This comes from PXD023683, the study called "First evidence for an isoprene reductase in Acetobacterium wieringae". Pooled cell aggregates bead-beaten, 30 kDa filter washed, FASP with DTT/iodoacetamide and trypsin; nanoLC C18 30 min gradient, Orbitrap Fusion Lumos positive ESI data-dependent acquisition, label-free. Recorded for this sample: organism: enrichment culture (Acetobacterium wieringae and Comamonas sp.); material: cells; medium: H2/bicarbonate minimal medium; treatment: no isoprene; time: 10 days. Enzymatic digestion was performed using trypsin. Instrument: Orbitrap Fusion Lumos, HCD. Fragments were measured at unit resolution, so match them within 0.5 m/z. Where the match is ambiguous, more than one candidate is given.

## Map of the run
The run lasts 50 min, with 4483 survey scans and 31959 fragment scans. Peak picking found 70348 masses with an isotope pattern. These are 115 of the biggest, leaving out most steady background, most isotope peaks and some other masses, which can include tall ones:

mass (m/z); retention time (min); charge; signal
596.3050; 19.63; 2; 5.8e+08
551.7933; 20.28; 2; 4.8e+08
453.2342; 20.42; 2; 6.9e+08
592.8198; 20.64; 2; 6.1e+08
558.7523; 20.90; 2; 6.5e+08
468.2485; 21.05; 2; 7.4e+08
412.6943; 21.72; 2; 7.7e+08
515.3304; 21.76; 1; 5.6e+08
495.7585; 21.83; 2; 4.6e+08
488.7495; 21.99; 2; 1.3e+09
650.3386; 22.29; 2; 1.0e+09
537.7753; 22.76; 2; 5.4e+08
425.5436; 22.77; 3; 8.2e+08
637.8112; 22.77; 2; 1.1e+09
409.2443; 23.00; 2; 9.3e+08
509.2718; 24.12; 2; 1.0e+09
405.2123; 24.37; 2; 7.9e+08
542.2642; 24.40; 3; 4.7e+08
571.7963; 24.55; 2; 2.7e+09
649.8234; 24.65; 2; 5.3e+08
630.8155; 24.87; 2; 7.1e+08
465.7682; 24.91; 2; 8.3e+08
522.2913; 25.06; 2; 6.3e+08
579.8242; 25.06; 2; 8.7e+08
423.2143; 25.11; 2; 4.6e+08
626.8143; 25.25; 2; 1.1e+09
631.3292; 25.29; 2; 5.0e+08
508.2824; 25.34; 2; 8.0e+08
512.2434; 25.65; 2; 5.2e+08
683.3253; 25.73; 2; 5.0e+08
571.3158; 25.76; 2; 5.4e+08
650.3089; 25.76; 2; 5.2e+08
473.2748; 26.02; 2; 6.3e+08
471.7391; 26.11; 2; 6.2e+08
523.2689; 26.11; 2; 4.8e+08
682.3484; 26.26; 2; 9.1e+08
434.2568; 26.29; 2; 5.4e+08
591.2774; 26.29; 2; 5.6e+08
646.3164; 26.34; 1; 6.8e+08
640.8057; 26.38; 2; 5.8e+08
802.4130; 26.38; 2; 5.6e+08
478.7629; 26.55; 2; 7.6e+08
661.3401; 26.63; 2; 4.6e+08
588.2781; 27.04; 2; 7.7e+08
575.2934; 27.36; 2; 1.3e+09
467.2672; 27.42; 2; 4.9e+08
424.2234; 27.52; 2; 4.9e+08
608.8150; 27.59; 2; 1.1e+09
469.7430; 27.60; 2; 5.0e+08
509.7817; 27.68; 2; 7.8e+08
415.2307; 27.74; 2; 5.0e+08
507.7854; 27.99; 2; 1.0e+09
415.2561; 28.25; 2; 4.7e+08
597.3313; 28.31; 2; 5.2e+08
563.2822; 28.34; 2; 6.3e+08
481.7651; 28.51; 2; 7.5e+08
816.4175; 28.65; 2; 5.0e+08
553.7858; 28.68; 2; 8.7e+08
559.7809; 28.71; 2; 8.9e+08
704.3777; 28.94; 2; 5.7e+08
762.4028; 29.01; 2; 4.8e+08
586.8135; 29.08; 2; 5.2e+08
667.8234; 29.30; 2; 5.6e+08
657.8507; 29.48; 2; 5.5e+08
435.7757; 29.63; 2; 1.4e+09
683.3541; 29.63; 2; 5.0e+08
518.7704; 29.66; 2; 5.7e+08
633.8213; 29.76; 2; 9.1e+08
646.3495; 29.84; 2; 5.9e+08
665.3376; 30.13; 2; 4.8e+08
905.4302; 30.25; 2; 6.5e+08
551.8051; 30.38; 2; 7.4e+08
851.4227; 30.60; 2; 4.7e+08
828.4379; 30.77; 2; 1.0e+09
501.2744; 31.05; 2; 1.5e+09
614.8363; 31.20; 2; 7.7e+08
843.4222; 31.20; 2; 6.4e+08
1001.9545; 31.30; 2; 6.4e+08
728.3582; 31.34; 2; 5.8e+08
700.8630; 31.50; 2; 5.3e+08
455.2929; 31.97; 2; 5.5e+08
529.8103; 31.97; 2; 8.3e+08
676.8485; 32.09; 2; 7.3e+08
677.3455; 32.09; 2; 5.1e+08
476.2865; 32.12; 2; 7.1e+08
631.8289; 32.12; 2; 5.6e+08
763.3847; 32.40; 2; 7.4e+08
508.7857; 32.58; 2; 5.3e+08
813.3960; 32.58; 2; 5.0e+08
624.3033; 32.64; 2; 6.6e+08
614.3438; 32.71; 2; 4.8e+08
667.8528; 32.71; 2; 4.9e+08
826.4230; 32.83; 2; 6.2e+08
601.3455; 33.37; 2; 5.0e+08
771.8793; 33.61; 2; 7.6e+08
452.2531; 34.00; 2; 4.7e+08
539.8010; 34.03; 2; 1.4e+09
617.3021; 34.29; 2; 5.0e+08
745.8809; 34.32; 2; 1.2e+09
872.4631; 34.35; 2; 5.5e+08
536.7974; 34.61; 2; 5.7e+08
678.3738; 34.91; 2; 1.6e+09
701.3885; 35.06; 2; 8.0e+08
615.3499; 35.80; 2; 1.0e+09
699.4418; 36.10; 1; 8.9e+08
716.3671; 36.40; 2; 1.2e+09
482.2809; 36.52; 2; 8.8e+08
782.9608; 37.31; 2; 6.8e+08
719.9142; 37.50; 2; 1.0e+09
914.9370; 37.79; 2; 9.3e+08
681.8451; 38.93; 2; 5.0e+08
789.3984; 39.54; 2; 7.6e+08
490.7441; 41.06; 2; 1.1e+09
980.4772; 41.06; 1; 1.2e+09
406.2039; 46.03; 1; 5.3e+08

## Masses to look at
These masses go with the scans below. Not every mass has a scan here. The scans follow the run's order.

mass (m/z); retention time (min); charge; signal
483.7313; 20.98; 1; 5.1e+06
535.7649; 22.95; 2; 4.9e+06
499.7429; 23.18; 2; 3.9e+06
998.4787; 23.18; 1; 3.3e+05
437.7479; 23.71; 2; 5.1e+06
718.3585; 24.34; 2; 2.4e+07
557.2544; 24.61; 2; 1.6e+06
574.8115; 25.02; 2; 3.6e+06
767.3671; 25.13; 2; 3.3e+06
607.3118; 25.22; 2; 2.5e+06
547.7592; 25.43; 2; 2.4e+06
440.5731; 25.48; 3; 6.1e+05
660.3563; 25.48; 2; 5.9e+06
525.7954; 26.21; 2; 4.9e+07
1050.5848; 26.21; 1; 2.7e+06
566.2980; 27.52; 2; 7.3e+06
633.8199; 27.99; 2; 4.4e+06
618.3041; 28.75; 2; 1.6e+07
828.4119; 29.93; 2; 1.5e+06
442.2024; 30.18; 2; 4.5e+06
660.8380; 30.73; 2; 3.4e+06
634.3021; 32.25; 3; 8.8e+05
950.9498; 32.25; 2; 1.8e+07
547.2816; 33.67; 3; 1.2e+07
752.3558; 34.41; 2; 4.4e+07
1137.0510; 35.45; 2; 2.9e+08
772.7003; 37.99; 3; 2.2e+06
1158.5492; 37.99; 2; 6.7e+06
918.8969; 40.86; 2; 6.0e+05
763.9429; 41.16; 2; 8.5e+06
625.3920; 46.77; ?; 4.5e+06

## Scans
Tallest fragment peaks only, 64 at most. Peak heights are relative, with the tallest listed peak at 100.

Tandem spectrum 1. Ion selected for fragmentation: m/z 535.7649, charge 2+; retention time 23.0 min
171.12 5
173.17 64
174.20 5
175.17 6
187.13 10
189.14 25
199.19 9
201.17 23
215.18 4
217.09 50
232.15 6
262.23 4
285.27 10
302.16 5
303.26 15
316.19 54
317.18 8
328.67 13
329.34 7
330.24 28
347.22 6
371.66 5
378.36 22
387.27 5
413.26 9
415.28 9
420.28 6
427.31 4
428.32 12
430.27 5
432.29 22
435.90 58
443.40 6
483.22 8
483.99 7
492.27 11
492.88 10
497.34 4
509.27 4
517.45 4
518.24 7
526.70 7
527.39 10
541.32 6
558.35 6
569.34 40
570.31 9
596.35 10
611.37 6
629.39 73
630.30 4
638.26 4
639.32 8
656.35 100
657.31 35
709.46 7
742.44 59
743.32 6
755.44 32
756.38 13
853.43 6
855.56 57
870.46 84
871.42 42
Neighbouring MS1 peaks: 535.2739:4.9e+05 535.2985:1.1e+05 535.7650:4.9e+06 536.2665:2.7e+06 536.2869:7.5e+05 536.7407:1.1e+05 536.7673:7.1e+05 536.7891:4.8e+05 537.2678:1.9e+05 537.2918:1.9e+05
What each peak is:
175.17 → y1 +R
232.15 → y2 +G
303.26 → y3 +A
432.29 → y4 +E
569.34 → y5 +H
656.35 → y6 +S
328.67 → y6(2+)
755.44 → y7 +V
378.36 → y7(2+)
870.46 → y8 +D
435.90 → y8(2+)
492.27 → y9(2+) +L
201.17 → b2 +SL
316.19 → b3 +D
415.28 → b4 +V
215.18 → y2-NH3
638.26 → y6-H2O
853.43 → y8-NH3
173.17 → a2
387.27 → a4
611.37 → a6
285.27 → y5(2+) or y3-H2O
570.31 → y5 iso1
657.31 → y6 iso1
756.38 → y7 iso1
871.42 → y8 iso1
Likeliest peptide: SLDVSHEAGR
Assignment confidence: high

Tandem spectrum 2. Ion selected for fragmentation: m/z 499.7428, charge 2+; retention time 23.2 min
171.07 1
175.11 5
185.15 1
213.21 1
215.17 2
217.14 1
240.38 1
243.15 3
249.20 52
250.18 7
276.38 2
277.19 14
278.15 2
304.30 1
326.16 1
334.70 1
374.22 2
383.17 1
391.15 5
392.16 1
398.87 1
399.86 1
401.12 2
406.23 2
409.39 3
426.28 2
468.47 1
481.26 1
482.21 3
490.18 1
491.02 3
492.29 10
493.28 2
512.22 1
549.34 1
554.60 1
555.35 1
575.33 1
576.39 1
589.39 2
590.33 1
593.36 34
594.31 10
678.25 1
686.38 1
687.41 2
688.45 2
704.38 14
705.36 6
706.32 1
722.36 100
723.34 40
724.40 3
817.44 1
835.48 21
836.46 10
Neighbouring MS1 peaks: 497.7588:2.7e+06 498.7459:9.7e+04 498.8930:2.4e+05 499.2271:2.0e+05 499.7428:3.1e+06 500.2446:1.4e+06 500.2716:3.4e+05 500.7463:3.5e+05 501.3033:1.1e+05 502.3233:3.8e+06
What each peak is:
175.11 → y1 +R
391.15 → y3 +SE
492.29 → y4 +T
593.36 → y5 +T
722.36 → y6 +E
835.48 → y7 +L
277.19 → b2 +YL
704.38 → y6-H2O
409.39 → y7-H2O(2+)
249.20 → a2
392.16 → y3 iso1
493.28 → y4 iso1
594.31 → y5 iso1
723.34 → y6 iso1
836.46 → y7 iso1
Likeliest peptide: YLETTSER
Assignment confidence: high

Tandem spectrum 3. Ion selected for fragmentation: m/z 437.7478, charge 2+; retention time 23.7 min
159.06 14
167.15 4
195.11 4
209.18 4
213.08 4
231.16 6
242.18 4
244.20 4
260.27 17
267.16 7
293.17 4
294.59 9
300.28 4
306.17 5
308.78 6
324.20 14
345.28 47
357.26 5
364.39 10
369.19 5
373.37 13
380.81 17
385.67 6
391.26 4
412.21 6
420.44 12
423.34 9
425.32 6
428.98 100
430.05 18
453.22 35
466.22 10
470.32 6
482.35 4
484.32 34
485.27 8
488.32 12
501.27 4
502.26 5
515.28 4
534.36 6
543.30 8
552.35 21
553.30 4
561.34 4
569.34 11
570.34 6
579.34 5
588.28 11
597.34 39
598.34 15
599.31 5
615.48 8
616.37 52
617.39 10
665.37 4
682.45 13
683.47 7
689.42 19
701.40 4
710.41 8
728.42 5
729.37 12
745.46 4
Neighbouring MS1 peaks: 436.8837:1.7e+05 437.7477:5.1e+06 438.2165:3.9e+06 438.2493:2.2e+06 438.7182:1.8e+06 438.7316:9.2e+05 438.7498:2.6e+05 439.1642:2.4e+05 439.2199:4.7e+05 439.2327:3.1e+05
What each peak is:
260.27 → y2 +LK
373.37 → y3 +L
488.32 → y4 +D
616.37 → y5 +K
745.46 → y6 +E
502.26 → b4
615.48 → b5 +L
470.32 → y4-H2O
369.19 → b3-H2O
484.32 → b4-H2O
597.34 → b5-H2O
710.41 → b6-H2O
231.16 → a2
428.98 → p-H2O(2+)
617.39 → y5 iso1
Likeliest peptide: EEKDLLK
Assignment confidence: fairly high

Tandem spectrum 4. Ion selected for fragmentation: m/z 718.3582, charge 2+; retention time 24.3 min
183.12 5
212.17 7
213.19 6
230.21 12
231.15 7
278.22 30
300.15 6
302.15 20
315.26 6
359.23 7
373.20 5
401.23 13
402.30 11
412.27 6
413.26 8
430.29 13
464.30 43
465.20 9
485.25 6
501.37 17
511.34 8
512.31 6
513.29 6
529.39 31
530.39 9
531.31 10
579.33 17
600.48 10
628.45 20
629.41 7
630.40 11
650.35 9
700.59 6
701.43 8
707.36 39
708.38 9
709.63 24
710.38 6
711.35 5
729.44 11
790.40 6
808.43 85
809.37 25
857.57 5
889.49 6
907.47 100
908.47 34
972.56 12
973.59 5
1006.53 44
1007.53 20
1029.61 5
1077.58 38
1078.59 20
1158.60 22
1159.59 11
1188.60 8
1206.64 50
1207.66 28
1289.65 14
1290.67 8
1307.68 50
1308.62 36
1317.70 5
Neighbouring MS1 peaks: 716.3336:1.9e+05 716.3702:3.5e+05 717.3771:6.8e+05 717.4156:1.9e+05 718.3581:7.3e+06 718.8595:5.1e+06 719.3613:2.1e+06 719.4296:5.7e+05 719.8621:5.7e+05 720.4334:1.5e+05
What each peak is:
278.22 → y2 +MK
464.30 → y4 +GE
579.33 → y5 +D
650.35 → y6 +A
707.36 → y7 +G
808.43 → y8 +T
907.47 → y9 +V
1006.53 → y10 +V
1077.58 → y11 +A
1206.64 → y12 +E
1307.68 → y13 +T
230.21 → b2 +KT
359.23 → b3 +E
430.29 → b4 +A
529.39 → b5 +V
628.45 → b6 +V
729.44 → b7 +T
857.57 → b9 +GA
972.56 → b10 +D
1029.61 → b11 +G
1158.60 → b12 +E
1289.65 → b13 +M
790.40 → y8-H2O
889.49 → y9-H2O
1188.60 → y12-H2O
212.17 → b2-H2O
412.27 → b4-H2O
413.26 → b4-NH3
511.34 → b5-H2O
501.37 → a5
600.48 → a6
709.63 → p-H2O(2+)
465.20 → y4 iso1
530.39 → b5 iso1
629.41 → b6 iso1
708.38 → y7 iso1
809.37 → y8 iso1
908.47 → y9 iso1
973.59 → b10 iso1
1007.53 → y10 iso1
1078.59 → y11 iso1
1159.59 → b12 iso1
1207.66 → y12 iso1
1308.62 → y13 iso1
Likeliest peptide: KTEAVVTGADGEMK
Assignment confidence: high

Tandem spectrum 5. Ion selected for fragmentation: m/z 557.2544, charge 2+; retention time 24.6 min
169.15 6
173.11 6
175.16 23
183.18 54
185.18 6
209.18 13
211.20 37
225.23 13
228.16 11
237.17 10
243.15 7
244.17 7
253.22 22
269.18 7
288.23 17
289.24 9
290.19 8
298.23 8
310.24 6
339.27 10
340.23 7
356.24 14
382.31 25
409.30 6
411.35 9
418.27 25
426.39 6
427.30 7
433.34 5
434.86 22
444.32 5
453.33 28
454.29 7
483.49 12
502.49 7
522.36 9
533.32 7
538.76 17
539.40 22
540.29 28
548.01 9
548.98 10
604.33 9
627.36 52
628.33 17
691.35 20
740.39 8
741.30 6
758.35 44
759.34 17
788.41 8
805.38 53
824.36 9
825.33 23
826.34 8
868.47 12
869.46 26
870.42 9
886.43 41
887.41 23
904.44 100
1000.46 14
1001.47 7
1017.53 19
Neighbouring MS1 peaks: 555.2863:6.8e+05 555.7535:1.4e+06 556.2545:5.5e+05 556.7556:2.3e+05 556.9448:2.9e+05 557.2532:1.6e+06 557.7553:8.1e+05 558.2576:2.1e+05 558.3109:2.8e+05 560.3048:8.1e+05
What each peak is:
175.16 → y1 +R
290.19 → y2 +D
453.33 → y3 +Y
540.29 → y4 +S
627.36 → y5 +S
758.35 → y6 +M
886.43 → y7 +Q
1000.46 → y8 +N
228.16 → b2 +LN
356.24 → b3 +Q
824.36 → b7
740.39 → y6-H2O
211.20 → b2-NH3
339.27 → b3-NH3
454.29 → y3 iso1
628.33 → y5 iso1
759.34 → y6 iso1
887.41 → y7 iso1
1001.47 → y8 iso1
Likeliest peptide: LNQMSSYDR
Assignment confidence: high

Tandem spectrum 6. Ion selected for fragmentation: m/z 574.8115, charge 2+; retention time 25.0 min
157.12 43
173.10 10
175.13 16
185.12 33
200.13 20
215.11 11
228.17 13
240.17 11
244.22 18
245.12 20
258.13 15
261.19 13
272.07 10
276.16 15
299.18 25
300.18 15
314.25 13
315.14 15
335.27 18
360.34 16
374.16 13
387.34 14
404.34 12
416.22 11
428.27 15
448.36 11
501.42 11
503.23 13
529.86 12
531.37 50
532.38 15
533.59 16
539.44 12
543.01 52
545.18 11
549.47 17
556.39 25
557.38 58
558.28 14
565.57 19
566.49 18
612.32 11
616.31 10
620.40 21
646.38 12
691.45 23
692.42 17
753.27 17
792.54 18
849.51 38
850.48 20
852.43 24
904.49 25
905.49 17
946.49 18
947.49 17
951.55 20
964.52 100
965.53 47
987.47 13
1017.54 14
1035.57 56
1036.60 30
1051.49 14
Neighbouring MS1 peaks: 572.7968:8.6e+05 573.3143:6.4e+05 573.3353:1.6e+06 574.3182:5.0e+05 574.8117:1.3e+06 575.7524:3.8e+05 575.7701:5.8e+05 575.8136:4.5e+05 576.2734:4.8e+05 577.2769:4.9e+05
What each peak is:
335.27 → y3 +STK
448.36 → y4 +I
549.47 → y5 +T
620.40 → y6 +A
691.45 → y7 +A
792.54 → y8 +T
849.51 → y9 +G
964.52 → y10 +D
1035.57 → y11 +A
185.12 → b2 +IA
300.18 → b3 +D
531.37 → y5-H2O
946.49 → y10-H2O
1017.54 → y11-H2O
157.12 → a2
850.48 → y9 iso1
965.53 → y10 iso1
1036.60 → y11 iso1
Likeliest peptide: IADGTAATISTK
Assignment confidence: high

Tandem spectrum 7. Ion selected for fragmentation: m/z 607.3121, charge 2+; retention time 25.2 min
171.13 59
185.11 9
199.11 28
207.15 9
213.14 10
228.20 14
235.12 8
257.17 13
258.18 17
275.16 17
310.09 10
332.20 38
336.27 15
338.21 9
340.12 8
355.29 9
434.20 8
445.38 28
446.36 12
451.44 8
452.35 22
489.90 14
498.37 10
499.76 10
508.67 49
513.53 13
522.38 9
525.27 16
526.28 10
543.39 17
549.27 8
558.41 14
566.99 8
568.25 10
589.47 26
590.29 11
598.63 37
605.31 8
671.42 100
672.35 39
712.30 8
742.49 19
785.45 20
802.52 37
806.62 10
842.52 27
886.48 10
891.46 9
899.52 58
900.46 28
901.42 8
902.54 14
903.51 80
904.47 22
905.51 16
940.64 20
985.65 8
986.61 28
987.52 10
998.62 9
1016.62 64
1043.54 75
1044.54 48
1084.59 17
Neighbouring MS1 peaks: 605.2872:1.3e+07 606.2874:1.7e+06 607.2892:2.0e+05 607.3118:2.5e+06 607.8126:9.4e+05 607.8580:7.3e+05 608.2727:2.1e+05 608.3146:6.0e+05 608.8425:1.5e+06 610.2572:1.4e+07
What each peak is:
275.16 → y2 +QK
332.20 → y3 +G
445.38 → y4 +I
671.42 → y6 +PE
336.27 → y6(2+)
785.45 → y7 +N
842.52 → y8 +G
899.52 → y9 +G
986.61 → y10 +S
1043.54 → y11 +G
522.38 → y11(2+)
171.13 → b2 +GL
228.20 → b3 +G
543.39 → b7
257.17 → y2-H2O
258.18 → y2-NH3
525.27 → b7-H2O
598.63 → p-H2O(2+)
446.36 → y4 iso1
672.35 → y6 iso1
900.46 → y9 iso1
987.52 → y10 iso1
1044.54 → y11 iso1
Likeliest peptide: GLGSGGNPEIGQK
Assignment confidence: high

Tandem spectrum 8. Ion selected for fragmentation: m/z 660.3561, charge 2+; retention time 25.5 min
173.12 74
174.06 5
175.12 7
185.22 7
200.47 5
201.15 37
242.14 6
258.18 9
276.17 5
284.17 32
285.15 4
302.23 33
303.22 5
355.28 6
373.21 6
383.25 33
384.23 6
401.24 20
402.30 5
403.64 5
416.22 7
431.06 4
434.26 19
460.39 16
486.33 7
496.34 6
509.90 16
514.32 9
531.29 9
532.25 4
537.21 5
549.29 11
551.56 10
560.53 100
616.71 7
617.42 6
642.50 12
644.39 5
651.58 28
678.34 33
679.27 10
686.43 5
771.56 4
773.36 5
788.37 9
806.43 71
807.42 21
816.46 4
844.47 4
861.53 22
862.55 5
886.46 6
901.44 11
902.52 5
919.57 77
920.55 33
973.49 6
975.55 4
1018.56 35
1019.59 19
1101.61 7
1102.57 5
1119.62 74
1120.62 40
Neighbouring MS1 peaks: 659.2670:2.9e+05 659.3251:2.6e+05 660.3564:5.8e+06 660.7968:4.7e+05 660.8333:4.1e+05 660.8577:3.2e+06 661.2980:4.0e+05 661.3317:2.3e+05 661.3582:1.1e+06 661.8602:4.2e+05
What each peak is:
276.17 → y2 +EK
434.26 → y4 +GT
549.29 → y5 +D
678.34 → y6 +E
806.43 → y7 +K
919.57 → y8 +I
460.39 → y8(2+)
1018.56 → y9 +V
509.90 → y9(2+)
1119.62 → y10 +T
560.53 → y10(2+)
201.15 → b2 +SI
302.23 → b3 +T
401.24 → b4 +V
514.32 → b5 +I
642.50 → b6 +K
771.56 → b7 +E
886.46 → b8 +D
258.18 → y2-H2O
416.22 → y4-H2O
531.29 → y5-H2O
788.37 → y7-H2O
901.44 → y8-H2O
1101.61 → y10-H2O
551.56 → y10-H2O(2+)
284.17 → b3-H2O
383.25 → b4-H2O
496.34 → b5-H2O
173.12 → a2
373.21 → a4
486.33 → a5
651.58 → p-H2O(2+)
402.30 → b4 iso1
679.27 → y6 iso1
807.42 → y7 iso1
920.55 → y8 iso1
1019.59 → y9 iso1
1120.62 → y10 iso1
Likeliest peptide: SITVIKEDGTEK
Assignment confidence: high

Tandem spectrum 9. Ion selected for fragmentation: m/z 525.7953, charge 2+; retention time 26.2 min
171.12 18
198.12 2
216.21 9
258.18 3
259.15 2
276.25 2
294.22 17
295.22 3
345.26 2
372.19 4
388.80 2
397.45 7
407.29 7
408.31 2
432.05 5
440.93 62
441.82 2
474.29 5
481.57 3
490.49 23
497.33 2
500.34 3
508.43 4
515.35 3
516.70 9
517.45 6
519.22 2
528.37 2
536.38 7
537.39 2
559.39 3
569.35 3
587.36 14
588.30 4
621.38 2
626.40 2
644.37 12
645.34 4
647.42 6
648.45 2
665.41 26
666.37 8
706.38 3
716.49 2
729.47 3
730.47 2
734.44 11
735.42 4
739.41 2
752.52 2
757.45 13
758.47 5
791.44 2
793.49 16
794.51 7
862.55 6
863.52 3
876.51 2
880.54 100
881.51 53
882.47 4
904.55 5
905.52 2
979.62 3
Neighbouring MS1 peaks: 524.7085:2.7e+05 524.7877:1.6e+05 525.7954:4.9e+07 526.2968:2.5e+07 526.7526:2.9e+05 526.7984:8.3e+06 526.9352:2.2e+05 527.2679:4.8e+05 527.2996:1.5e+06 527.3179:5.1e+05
What each peak is:
294.22 → y2 +FK
407.29 → y3 +I
536.38 → y4 +E
665.41 → y5 +E
793.49 → y6 +K
880.54 → y7 +S
440.93 → y7(2+)
979.62 → y8 +V
490.49 → y8(2+)
171.12 → b2 +AV
258.18 → b3 +S
515.35 → b5 +KE
644.37 → b6 +E
757.45 → b7 +I
904.55 → b8 +F
276.25 → y2-H2O
647.42 → y5-H2O
862.55 → y7-H2O
497.33 → b5-H2O
626.40 → b6-H2O
739.41 → b7-H2O
729.47 → a7
516.70 → p-H2O(2+)
408.31 → y3 iso1
537.39 → y4 iso1
645.34 → b6 iso1
666.37 → y5 iso1
758.47 → b7 iso1
794.51 → y6 iso1
881.51 → y7 iso1
905.52 → b8 iso1
Likeliest peptide: AVSKEEIFK
Assignment confidence: high

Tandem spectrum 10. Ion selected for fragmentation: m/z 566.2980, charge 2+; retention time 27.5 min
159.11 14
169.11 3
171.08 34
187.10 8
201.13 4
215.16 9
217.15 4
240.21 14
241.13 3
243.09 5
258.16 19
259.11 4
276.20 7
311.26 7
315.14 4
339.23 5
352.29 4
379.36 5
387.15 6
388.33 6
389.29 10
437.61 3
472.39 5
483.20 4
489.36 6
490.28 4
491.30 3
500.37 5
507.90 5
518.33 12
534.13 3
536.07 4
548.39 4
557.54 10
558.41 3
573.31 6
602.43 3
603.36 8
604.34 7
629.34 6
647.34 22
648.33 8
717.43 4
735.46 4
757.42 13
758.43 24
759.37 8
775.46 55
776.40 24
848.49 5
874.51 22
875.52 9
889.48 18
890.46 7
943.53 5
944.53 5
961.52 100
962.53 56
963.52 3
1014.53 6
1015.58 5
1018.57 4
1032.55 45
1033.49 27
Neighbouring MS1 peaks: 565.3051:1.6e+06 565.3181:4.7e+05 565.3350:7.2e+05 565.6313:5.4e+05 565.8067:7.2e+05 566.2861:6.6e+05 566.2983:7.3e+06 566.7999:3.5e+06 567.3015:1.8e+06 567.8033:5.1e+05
What each peak is:
276.20 → y2 +EK
389.29 → y3 +L
518.33 → y4 +E
647.34 → y5 +E
775.46 → y6 +Q
874.51 → y7 +V
961.52 → y8 +S
1032.55 → y9 +A
171.08 → b2 +VA
258.16 → b3 +S
500.37 → y4-H2O
629.34 → y5-H2O
757.42 → y6-H2O
758.43 → y6-NH3
943.53 → y8-H2O
1014.53 → y9-H2O
240.21 → b3-H2O
339.23 → b4-H2O
557.54 → p-H2O(2+)
648.33 → y5 iso1
759.37 → y6-NH3 iso1
776.40 → y6 iso1
875.52 → y7 iso1
962.53 → y8 iso1
1033.49 → y9 iso1
Likeliest peptide: VASVQEELEK
Assignment confidence: high

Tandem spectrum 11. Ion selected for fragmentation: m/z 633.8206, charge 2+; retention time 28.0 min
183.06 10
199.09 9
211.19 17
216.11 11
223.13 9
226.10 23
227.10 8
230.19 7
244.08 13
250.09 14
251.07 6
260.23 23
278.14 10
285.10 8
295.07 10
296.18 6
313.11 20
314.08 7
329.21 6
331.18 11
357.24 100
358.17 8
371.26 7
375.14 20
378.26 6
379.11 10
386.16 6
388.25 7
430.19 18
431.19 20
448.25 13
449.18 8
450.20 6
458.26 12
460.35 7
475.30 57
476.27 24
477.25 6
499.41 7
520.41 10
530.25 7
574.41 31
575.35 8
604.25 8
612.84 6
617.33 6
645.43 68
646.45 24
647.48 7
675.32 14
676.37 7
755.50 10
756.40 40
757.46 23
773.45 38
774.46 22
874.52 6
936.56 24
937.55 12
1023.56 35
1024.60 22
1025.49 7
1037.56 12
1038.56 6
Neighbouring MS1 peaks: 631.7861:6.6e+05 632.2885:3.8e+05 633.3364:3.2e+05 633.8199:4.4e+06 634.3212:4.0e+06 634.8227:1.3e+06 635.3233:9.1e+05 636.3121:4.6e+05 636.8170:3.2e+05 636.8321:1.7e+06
What each peak is:
260.23 → y2 +LK
388.25 → y3 +Q
475.30 → y4 +S
574.41 → y5 +V
645.43 → y6 +A
773.45 → y7 +Q
936.56 → y8 +Y
1023.56 → y9 +S
244.08 → b2 +EN
331.18 → b3 +S
371.26 → y3-NH3
458.26 → y4-NH3
755.50 → y7-H2O
756.40 → y7-NH3
378.26 → y7-H2O(2+)
226.10 → b2-H2O
313.11 → b3-H2O
604.25 → b5-H2O
675.32 → b6-H2O
216.11 → a2
575.35 → y5 iso1
646.45 → y6 iso1
757.46 → y7-NH3 iso1
774.46 → y7 iso1
937.55 → y8 iso1
1024.60 → y9 iso1
Likeliest peptide: ENSYQAVSQLK
Assignment confidence: high

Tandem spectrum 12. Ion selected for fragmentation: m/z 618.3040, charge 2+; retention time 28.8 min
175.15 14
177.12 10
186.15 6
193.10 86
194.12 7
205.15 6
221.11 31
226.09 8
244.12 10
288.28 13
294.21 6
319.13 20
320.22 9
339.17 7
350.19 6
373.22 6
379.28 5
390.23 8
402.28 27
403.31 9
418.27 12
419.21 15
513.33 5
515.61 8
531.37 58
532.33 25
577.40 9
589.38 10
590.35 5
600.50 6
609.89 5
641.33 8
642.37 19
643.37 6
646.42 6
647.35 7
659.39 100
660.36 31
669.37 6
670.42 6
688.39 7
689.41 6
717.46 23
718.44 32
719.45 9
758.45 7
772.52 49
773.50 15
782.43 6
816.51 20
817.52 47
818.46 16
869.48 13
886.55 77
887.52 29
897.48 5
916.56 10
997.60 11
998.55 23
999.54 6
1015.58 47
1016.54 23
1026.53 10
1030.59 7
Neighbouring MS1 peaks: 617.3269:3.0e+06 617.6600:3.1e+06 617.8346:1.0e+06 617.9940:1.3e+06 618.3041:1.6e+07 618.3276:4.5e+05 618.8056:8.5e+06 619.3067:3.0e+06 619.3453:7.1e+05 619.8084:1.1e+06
What each peak is:
175.15 → y1 +R
288.28 → y2 +L
402.28 → y3 +N
531.37 → y4 +E
659.39 → y5 +Q
772.52 → y6 +L
886.55 → y7 +N
1015.58 → y8 +E
221.11 → b2 +GY
350.19 → b3 +E
577.40 → b5 +NL
513.33 → y4-H2O
642.37 → y5-NH3
869.48 → y7-NH3
997.60 → y8-H2O
998.55 → y8-NH3
688.39 → b6-NH3
816.51 → b7-H2O
193.10 → a2
403.31 → y3 iso1
532.33 → y4 iso1
643.37 → y5-NH3 iso1
660.36 → y5 iso1
773.50 → y6 iso1
887.52 → y7 iso1
999.54 → y8-NH3 iso1
1016.54 → y8 iso1
Likeliest peptide: GYENLQENLR
Assignment confidence: high

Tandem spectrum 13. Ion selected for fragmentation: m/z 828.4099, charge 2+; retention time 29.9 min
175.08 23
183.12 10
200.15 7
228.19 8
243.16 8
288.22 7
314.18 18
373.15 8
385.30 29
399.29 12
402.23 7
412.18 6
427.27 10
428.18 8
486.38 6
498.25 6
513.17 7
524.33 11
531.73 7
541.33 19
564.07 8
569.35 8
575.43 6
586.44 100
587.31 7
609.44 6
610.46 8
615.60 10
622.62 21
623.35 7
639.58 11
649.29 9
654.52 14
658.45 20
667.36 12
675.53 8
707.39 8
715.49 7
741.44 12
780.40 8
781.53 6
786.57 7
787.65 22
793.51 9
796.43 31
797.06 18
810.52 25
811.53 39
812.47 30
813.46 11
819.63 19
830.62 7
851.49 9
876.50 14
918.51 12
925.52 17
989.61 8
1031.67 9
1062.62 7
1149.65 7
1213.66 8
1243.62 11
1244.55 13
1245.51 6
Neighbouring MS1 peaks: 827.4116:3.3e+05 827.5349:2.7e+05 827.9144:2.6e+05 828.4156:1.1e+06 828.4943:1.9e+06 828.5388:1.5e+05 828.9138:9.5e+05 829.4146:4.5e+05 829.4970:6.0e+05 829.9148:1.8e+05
What each peak is:
175.08 → y1 +R
658.45 → y6
876.50 → y8 +AM[Oxidation]
989.61 → y9 +L
564.07 → y10(2+) +H
1213.66 → y11 +S
707.39 → y13(2+) +AE
243.16 → b2 +EI
314.18 → b3 +A
667.36 → b6 +ESH
780.40 → b7 +L
851.49 → b8 +A
741.44 → b14(2+)
649.29 → b6-H2O
819.63 → p-H2O(2+)
Likeliest peptide: EIAESHLAM[Oxidation]PMVVGR
Assignment confidence: fairly high

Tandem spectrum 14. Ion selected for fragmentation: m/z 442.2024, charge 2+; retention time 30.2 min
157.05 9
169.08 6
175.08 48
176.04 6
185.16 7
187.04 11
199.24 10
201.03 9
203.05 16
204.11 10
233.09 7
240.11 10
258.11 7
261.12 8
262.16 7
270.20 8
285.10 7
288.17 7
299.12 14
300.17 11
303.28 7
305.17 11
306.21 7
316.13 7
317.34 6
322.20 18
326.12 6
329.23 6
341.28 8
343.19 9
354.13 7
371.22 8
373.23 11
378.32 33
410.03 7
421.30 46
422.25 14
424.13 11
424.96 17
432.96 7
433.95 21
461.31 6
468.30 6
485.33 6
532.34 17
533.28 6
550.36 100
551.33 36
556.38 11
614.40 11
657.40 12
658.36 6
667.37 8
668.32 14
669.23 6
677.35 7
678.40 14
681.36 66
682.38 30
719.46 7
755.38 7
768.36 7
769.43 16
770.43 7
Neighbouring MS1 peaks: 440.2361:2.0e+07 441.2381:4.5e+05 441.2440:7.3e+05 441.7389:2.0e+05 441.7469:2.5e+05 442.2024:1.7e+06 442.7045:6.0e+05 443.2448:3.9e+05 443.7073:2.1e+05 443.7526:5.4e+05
What each peak is:
322.20 → y2 +FR
421.30 → y3 +V
550.36 → y4 +E
681.36 → y5 +M
341.28 → y5(2+)
768.36 → y6 +S
203.05 → b2 +DS
157.05 → y1-H2O
305.17 → y2-NH3
532.34 → y4-H2O
185.16 → b2-H2O
316.13 → b3-H2O
175.08 → a2 or y1
422.25 → y3 iso1
551.33 → y4 iso1
682.38 → y5 iso1
Likeliest peptide: DSMEVFR
Assignment confidence: high

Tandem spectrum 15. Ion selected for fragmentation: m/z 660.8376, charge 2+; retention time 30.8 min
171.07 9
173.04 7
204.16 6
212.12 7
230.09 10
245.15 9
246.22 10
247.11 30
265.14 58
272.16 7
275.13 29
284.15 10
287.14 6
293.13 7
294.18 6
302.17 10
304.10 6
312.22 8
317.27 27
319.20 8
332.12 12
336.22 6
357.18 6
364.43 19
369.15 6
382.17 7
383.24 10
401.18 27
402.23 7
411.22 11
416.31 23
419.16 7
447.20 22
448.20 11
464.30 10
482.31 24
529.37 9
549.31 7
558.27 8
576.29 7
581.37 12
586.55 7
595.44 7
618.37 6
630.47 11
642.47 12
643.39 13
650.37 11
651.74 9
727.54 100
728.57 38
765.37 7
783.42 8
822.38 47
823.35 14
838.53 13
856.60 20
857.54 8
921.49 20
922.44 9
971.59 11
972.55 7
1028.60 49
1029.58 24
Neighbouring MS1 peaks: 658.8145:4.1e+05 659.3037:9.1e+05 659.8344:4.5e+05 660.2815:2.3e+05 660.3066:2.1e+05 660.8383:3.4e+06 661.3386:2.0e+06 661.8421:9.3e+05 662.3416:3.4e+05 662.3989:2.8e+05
What each peak is:
246.22 → y2 +VK
317.27 → y3 +A
416.31 → y4 +V
529.37 → y5 +I
630.47 → y6 +T
727.54 → y7 +P
364.43 → y7(2+)
856.60 → y8 +E
971.59 → y9 +D
1028.60 → y10 +G
293.13 → b2 +EY
838.53 → y8-H2O
275.13 → b2-H2O
332.12 → b3-H2O
447.20 → b4-H2O
576.29 → b5-H2O
265.14 → a2
651.74 → p-H2O(2+)
728.57 → y7 iso1
857.54 → y8 iso1
972.55 → y9 iso1
1029.58 → y10 iso1
Likeliest peptide: EYGDEPTIVAVK
Assignment confidence: high

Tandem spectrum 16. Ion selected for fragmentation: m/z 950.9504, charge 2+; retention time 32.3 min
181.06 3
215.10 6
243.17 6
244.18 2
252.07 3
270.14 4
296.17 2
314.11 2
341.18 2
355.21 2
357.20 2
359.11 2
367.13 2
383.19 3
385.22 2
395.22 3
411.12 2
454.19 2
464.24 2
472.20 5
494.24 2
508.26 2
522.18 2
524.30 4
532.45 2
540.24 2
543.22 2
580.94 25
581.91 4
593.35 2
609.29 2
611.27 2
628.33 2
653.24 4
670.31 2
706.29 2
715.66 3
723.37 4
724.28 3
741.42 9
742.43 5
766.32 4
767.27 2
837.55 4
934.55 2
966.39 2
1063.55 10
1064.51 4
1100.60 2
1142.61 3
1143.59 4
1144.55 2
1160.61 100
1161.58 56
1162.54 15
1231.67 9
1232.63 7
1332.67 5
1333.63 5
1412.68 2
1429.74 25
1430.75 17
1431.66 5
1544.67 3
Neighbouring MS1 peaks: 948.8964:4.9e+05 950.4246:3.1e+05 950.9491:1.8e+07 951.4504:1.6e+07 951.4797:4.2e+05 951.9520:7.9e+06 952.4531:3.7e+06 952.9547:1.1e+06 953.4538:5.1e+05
What each peak is:
395.22 → y3 +YGR
524.30 → y4 +E
766.32 → y6 +LE
837.55 → y7 +A
966.39 → y8 +E
1063.55 → y9 +P
1160.61 → y10 +P
580.94 → y10(2+)
1231.67 → y11 +A
1332.67 → y12 +T
1429.74 → y13 +P
1544.67 → y14 +D
243.17 → b2 +LE
357.20 → b3 +N
472.20 → b4 +D
670.31 → b6 +PT
741.42 → b7 +A
1064.51 → b10 +PPE
1142.61 → y10-H2O
1143.59 → y10-NH3
454.19 → b4-H2O
723.37 → b7-H2O
742.43 → b7 iso1
767.27 → y6 iso1
1144.55 → y10-NH3 iso1
1161.58 → y10 iso1
1232.63 → y11 iso1
1333.63 → y12 iso1
1430.75 → y13 iso1
Likeliest peptide: LENDPTAPPEALEEYGR
Assignment confidence: high

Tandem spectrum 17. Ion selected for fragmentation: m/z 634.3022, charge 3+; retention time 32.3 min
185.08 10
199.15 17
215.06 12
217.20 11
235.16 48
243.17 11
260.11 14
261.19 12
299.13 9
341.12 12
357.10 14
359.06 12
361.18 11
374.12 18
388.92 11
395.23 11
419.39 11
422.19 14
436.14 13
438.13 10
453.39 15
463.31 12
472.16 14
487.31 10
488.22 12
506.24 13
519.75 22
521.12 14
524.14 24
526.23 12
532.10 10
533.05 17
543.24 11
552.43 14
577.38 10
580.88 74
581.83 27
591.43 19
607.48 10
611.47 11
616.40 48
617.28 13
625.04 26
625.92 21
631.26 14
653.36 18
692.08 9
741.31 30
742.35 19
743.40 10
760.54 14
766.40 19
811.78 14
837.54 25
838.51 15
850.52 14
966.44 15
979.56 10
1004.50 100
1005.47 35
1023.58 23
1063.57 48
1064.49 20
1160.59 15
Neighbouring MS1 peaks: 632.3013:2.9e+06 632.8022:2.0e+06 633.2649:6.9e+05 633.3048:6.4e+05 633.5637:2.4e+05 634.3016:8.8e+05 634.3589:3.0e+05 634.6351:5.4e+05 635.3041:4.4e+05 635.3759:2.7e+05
The same neutral mass as scan 16, in a different charge state and at about the same time. Recurring here: scan 16's b7, y3, y6, y7, y8, y9, y10 and y10(2+).
What each peak is:
395.23 → y3 +YGR
653.36 → y5 +EE
766.40 → y6 +L
837.54 → y7 +A
966.44 → y8 +E
1063.57 → y9 +P
1160.59 → y10 +P
580.88 → y10(2+)
616.40 → y11(2+) +A
243.17 → b2 +LE
357.10 → b3 +N
472.16 → b4 +D
741.31 → b7 +PTA
533.05 → b10(2+) +PPE
625.04 → b12(2+) +AL
506.24 → y4-H2O
Likeliest peptide: LENDPTAPPEALEEYGR
Assignment confidence: high

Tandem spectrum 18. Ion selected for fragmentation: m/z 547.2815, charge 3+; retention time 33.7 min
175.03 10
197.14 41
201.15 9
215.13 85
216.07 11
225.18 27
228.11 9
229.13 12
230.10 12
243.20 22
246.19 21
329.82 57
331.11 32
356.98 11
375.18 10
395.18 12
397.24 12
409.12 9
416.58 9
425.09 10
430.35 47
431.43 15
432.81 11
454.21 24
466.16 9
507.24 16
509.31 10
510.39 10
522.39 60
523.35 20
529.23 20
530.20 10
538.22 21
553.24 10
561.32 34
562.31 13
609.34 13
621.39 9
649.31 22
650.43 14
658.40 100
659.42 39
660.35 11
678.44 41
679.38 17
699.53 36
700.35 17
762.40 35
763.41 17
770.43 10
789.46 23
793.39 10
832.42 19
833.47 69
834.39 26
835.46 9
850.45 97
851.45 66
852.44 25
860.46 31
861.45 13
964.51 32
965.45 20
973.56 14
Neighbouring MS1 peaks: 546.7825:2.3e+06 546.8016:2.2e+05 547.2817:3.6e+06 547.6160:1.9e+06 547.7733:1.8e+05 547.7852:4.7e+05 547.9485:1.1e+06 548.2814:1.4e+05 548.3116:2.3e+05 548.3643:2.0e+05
Against scan 13, the neutral mass is about 15.98 Da lighter. Shared peaks include scan 13's b2, y1 and y6. Shifted by that mass, divided by the ion's charge: that scan's y8 to 860.46, y9 to 973.56, y13(2+) to 699.53.
What each peak is:
175.03 → y1 +R
331.11 → y3 +VG
430.35 → y4 +V
561.32 → y5 +M
658.40 → y6 +P
329.82 → y6(2+)
789.46 → y7 +M
395.18 → y7(2+)
860.46 → y8 +A
973.56 → y9 +L
699.53 → y13(2+)
243.20 → b2 +EI
225.18 → b2-H2O
649.31 → b6-H2O
833.47 → b8-H2O
964.51 → b9-H2O
215.13 → a2
431.43 → y4 iso1
562.31 → y5 iso1
659.42 → y6 iso1
834.39 → b8-H2O iso1
861.45 → y8 iso1
965.45 → b9-H2O iso1
Likeliest peptide: EIAESHLAMPMVVGR
Assignment confidence: high

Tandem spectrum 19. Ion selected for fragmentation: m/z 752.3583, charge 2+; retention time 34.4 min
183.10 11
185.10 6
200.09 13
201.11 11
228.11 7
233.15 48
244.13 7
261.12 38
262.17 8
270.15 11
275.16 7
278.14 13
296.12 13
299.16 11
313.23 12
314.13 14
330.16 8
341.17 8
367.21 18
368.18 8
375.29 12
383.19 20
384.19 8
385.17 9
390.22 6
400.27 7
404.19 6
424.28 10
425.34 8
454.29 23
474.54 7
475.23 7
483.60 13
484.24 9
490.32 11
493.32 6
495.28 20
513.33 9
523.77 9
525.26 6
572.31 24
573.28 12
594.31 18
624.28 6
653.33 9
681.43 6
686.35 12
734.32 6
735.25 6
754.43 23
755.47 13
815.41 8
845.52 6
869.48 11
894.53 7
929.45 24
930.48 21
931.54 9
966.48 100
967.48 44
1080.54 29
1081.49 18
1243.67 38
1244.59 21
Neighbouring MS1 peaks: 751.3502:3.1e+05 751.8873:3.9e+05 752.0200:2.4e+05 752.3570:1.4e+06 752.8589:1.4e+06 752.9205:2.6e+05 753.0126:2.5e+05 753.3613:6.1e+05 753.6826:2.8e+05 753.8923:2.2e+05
What each peak is:
262.17 → y2 +SR
375.29 → y3 +L
490.32 → y4 +D
653.33 → y5 +Y
754.43 → y6 +T
869.48 → y7 +D
966.48 → y8 +P
1080.54 → y9 +N
1243.67 → y10 +Y
261.12 → b2 +LF
424.28 → b3 +Y
233.15 → a2
755.47 → y6 iso1
967.48 → y8 iso1
1081.49 → y9 iso1
1244.59 → y10 iso1
Likeliest peptide: LFYNPDTYDLSR
Assignment confidence: high

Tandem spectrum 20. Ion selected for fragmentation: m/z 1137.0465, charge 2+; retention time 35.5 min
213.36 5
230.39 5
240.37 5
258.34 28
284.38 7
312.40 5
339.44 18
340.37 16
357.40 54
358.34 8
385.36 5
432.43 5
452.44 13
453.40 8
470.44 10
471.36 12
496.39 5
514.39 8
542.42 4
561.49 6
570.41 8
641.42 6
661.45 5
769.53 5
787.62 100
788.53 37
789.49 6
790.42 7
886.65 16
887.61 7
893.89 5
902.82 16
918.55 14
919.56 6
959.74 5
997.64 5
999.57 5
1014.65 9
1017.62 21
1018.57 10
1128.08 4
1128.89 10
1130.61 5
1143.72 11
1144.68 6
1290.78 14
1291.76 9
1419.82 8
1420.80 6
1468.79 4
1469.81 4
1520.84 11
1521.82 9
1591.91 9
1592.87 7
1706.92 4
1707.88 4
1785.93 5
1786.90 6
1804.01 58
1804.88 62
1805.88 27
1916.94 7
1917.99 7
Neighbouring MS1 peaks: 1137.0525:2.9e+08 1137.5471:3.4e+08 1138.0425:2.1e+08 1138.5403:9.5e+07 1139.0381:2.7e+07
What each peak is:
432.43 → y4
561.49 → y5 +E
787.62 → y7 +PE
886.65 → y8 +V
1014.65 → y9 +Q
1143.72 → y10 +E
1290.78 → y11 +F
1419.82 → y12 +E
1520.84 → y13 +T
1591.91 → y14 +A
1706.92 → y15 +D
1804.01 → y16 +P
902.82 → y16(2+)
1916.94 → y17 +L
258.34 → b2 +QE
357.40 → b3 +V
470.44 → b4 +L
1130.61 → b10
769.53 → y7-H2O
997.64 → y9-NH3
1785.93 → y16-H2O
1786.90 → y16-NH3
240.37 → b2-H2O
339.44 → b3-H2O
452.44 → b4-H2O
1468.79 → b13-H2O
1469.81 → b13-NH3
230.39 → a2
358.34 → b3 iso1
788.53 → y7 iso1
887.61 → y8 iso1
1144.68 → y10 iso1
1291.76 → y11 iso1
1420.80 → y12 iso1
1521.82 → y13 iso1
1592.87 → y14 iso1
1707.88 → y15 iso1
1804.88 → y16 iso1
1917.99 → y17 iso1
Likeliest peptide: QEVLPDATEFEQVPEEDVAK
Assignment confidence: high

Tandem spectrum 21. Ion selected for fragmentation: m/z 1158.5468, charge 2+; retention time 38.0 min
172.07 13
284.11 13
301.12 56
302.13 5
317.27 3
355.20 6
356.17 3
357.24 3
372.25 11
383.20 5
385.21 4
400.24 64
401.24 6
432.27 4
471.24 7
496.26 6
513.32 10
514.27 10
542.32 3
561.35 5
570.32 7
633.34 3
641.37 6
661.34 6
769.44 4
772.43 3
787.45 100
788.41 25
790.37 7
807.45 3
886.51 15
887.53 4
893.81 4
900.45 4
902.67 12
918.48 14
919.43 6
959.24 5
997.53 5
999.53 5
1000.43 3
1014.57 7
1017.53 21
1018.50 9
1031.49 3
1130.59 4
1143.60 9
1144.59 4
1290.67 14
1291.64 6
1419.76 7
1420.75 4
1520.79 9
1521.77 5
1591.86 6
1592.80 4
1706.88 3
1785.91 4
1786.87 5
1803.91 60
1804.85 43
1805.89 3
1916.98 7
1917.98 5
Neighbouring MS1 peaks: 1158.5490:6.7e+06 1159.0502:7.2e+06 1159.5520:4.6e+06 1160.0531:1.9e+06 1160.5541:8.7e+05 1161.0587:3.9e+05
Against scan 20, this peptide measures about 43.00 Da heavier. Recurring here: that scan's y11, y12, y13, y14, y15, y16, y16(2+) and y17. Shifted by that mass: scan 20's b2 to 301.12, b3 to 400.24, b4 to 513.32.
What each peak is:
317.27 → y3 +VAK
432.27 → y4 +D
561.35 → y5 +E
787.45 → y7 +PE
886.51 → y8 +V
1014.57 → y9 +Q
1143.60 → y10 +E
1290.67 → y11 +F
1419.76 → y12 +E
1520.79 → y13 +T
1591.86 → y14 +A
1706.88 → y15 +D
1803.91 → y16 +P
902.67 → y16(2+)
1916.98 → y17 +L
959.24 → y17(2+)
172.07 → b1 +[Carbamyl]-Q
301.12 → b2 +E
400.24 → b3 +V
513.32 → b4 +L
769.44 → y7-H2O
997.53 → y9-NH3
1785.91 → y16-H2O
999.53 → y18-H2O(2+)
284.11 → b2-NH3
383.20 → b3-NH3
496.26 → b4-NH3
372.25 → a3
401.24 → b3 iso1
788.41 → y7 iso1
887.53 → y8 iso1
1144.59 → y10 iso1
1291.64 → y11 iso1
1420.75 → y12 iso1
1521.77 → y13 iso1
1592.80 → y14 iso1
1804.85 → y16 iso1
1917.98 → y17 iso1
Likeliest peptide: [Carbamyl]-QEVLPDATEFEQVPEEDVAK
Assignment confidence: fairly high

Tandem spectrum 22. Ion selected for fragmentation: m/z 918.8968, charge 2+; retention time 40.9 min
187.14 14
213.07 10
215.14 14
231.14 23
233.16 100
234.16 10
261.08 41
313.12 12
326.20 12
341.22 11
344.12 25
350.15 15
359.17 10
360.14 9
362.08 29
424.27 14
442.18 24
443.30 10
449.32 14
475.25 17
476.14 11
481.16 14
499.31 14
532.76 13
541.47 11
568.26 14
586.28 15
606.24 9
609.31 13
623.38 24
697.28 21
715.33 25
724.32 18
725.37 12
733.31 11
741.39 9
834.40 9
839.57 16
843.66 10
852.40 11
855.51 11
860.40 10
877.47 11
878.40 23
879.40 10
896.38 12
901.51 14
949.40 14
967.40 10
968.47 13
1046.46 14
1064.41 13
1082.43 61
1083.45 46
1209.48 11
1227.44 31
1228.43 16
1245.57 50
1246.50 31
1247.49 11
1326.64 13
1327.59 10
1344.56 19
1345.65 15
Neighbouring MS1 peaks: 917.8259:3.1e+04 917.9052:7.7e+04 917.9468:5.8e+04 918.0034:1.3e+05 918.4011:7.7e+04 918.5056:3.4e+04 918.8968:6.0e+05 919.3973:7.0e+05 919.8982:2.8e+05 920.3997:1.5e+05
What each peak is: none made
Likeliest peptide: none found

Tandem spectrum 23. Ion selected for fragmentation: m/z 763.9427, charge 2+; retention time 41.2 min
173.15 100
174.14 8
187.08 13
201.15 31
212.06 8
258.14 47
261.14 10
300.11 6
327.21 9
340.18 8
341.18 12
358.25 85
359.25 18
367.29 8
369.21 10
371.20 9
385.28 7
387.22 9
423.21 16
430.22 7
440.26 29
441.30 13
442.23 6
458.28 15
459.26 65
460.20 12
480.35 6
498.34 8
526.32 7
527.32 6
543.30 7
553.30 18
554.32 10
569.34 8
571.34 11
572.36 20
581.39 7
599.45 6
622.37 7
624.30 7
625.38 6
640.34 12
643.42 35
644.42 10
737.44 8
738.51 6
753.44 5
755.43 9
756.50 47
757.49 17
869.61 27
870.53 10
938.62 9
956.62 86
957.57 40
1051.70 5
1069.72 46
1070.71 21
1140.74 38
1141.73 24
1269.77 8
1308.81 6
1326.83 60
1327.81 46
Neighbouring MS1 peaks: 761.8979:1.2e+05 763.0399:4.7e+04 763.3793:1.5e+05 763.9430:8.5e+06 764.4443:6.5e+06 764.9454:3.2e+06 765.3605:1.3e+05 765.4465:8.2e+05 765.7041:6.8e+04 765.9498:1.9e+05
What each peak is:
261.14 → y2 +NK
358.25 → y3 +P
459.26 → y4 +T
572.36 → y5 +L
643.42 → y6 +A
756.50 → y7 +L
869.61 → y8 +I
956.62 → y9 +S
1069.72 → y10 +L
1140.74 → y11 +A
1269.77 → y12 +E
1326.83 → y13 +G
201.15 → b2 +SI
258.14 → b3 +G
387.22 → b4 +E
458.28 → b5 +A
571.34 → b6 +L
340.18 → y3-H2O
341.18 → y3-NH3
938.62 → y9-H2O
1051.70 → y10-H2O
1308.81 → y13-H2O
369.21 → b4-H2O
440.26 → b5-H2O
553.30 → b6-H2O
640.34 → b7-H2O
753.44 → b8-H2O
173.15 → a2
430.22 → a5
543.30 → a6
460.20 → y4 iso1
644.42 → y6 iso1
757.49 → y7 iso1
870.53 → y8 iso1
957.57 → y9 iso1
1070.71 → y10 iso1
1141.73 → y11 iso1
1327.81 → y13 iso1
Likeliest peptide: SIGEALSILALTPNK
Assignment confidence: high

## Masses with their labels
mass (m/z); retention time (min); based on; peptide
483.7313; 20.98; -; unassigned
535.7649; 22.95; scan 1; SLDVSHEAGR
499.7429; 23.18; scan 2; YLETTSER
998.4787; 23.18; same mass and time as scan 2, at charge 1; YLETTSER
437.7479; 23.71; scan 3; EEKDLLK
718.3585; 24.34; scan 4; KTEAVVTGADGEMK
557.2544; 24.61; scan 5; LNQMSSYDR
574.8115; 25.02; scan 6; IADGTAATISTK
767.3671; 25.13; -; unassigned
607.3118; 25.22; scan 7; GLGSGGNPEIGQK
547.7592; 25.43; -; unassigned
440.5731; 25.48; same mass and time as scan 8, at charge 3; SITVIKEDGTEK
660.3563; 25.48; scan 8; SITVIKEDGTEK
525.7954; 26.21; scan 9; AVSKEEIFK
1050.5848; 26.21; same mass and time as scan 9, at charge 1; AVSKEEIFK
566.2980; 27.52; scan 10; VASVQEELEK
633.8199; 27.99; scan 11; ENSYQAVSQLK
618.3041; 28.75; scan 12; GYENLQENLR
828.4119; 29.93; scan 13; EIAESHLAM[Oxidation]PMVVGR
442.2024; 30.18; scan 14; DSMEVFR
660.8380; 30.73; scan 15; EYGDEPTIVAVK
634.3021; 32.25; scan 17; LENDPTAPPEALEEYGR
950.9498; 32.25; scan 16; LENDPTAPPEALEEYGR
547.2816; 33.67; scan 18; EIAESHLAMPMVVGR
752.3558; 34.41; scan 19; LFYNPDTYDLSR
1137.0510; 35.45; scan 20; QEVLPDATEFEQVPEEDVAK
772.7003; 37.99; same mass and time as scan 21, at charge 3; [Carbamyl]-QEVLPDATEFEQVPEEDVAK
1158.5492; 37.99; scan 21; [Carbamyl]-QEVLPDATEFEQVPEEDVAK
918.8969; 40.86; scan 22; unassigned
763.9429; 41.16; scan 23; SIGEALSILALTPNK
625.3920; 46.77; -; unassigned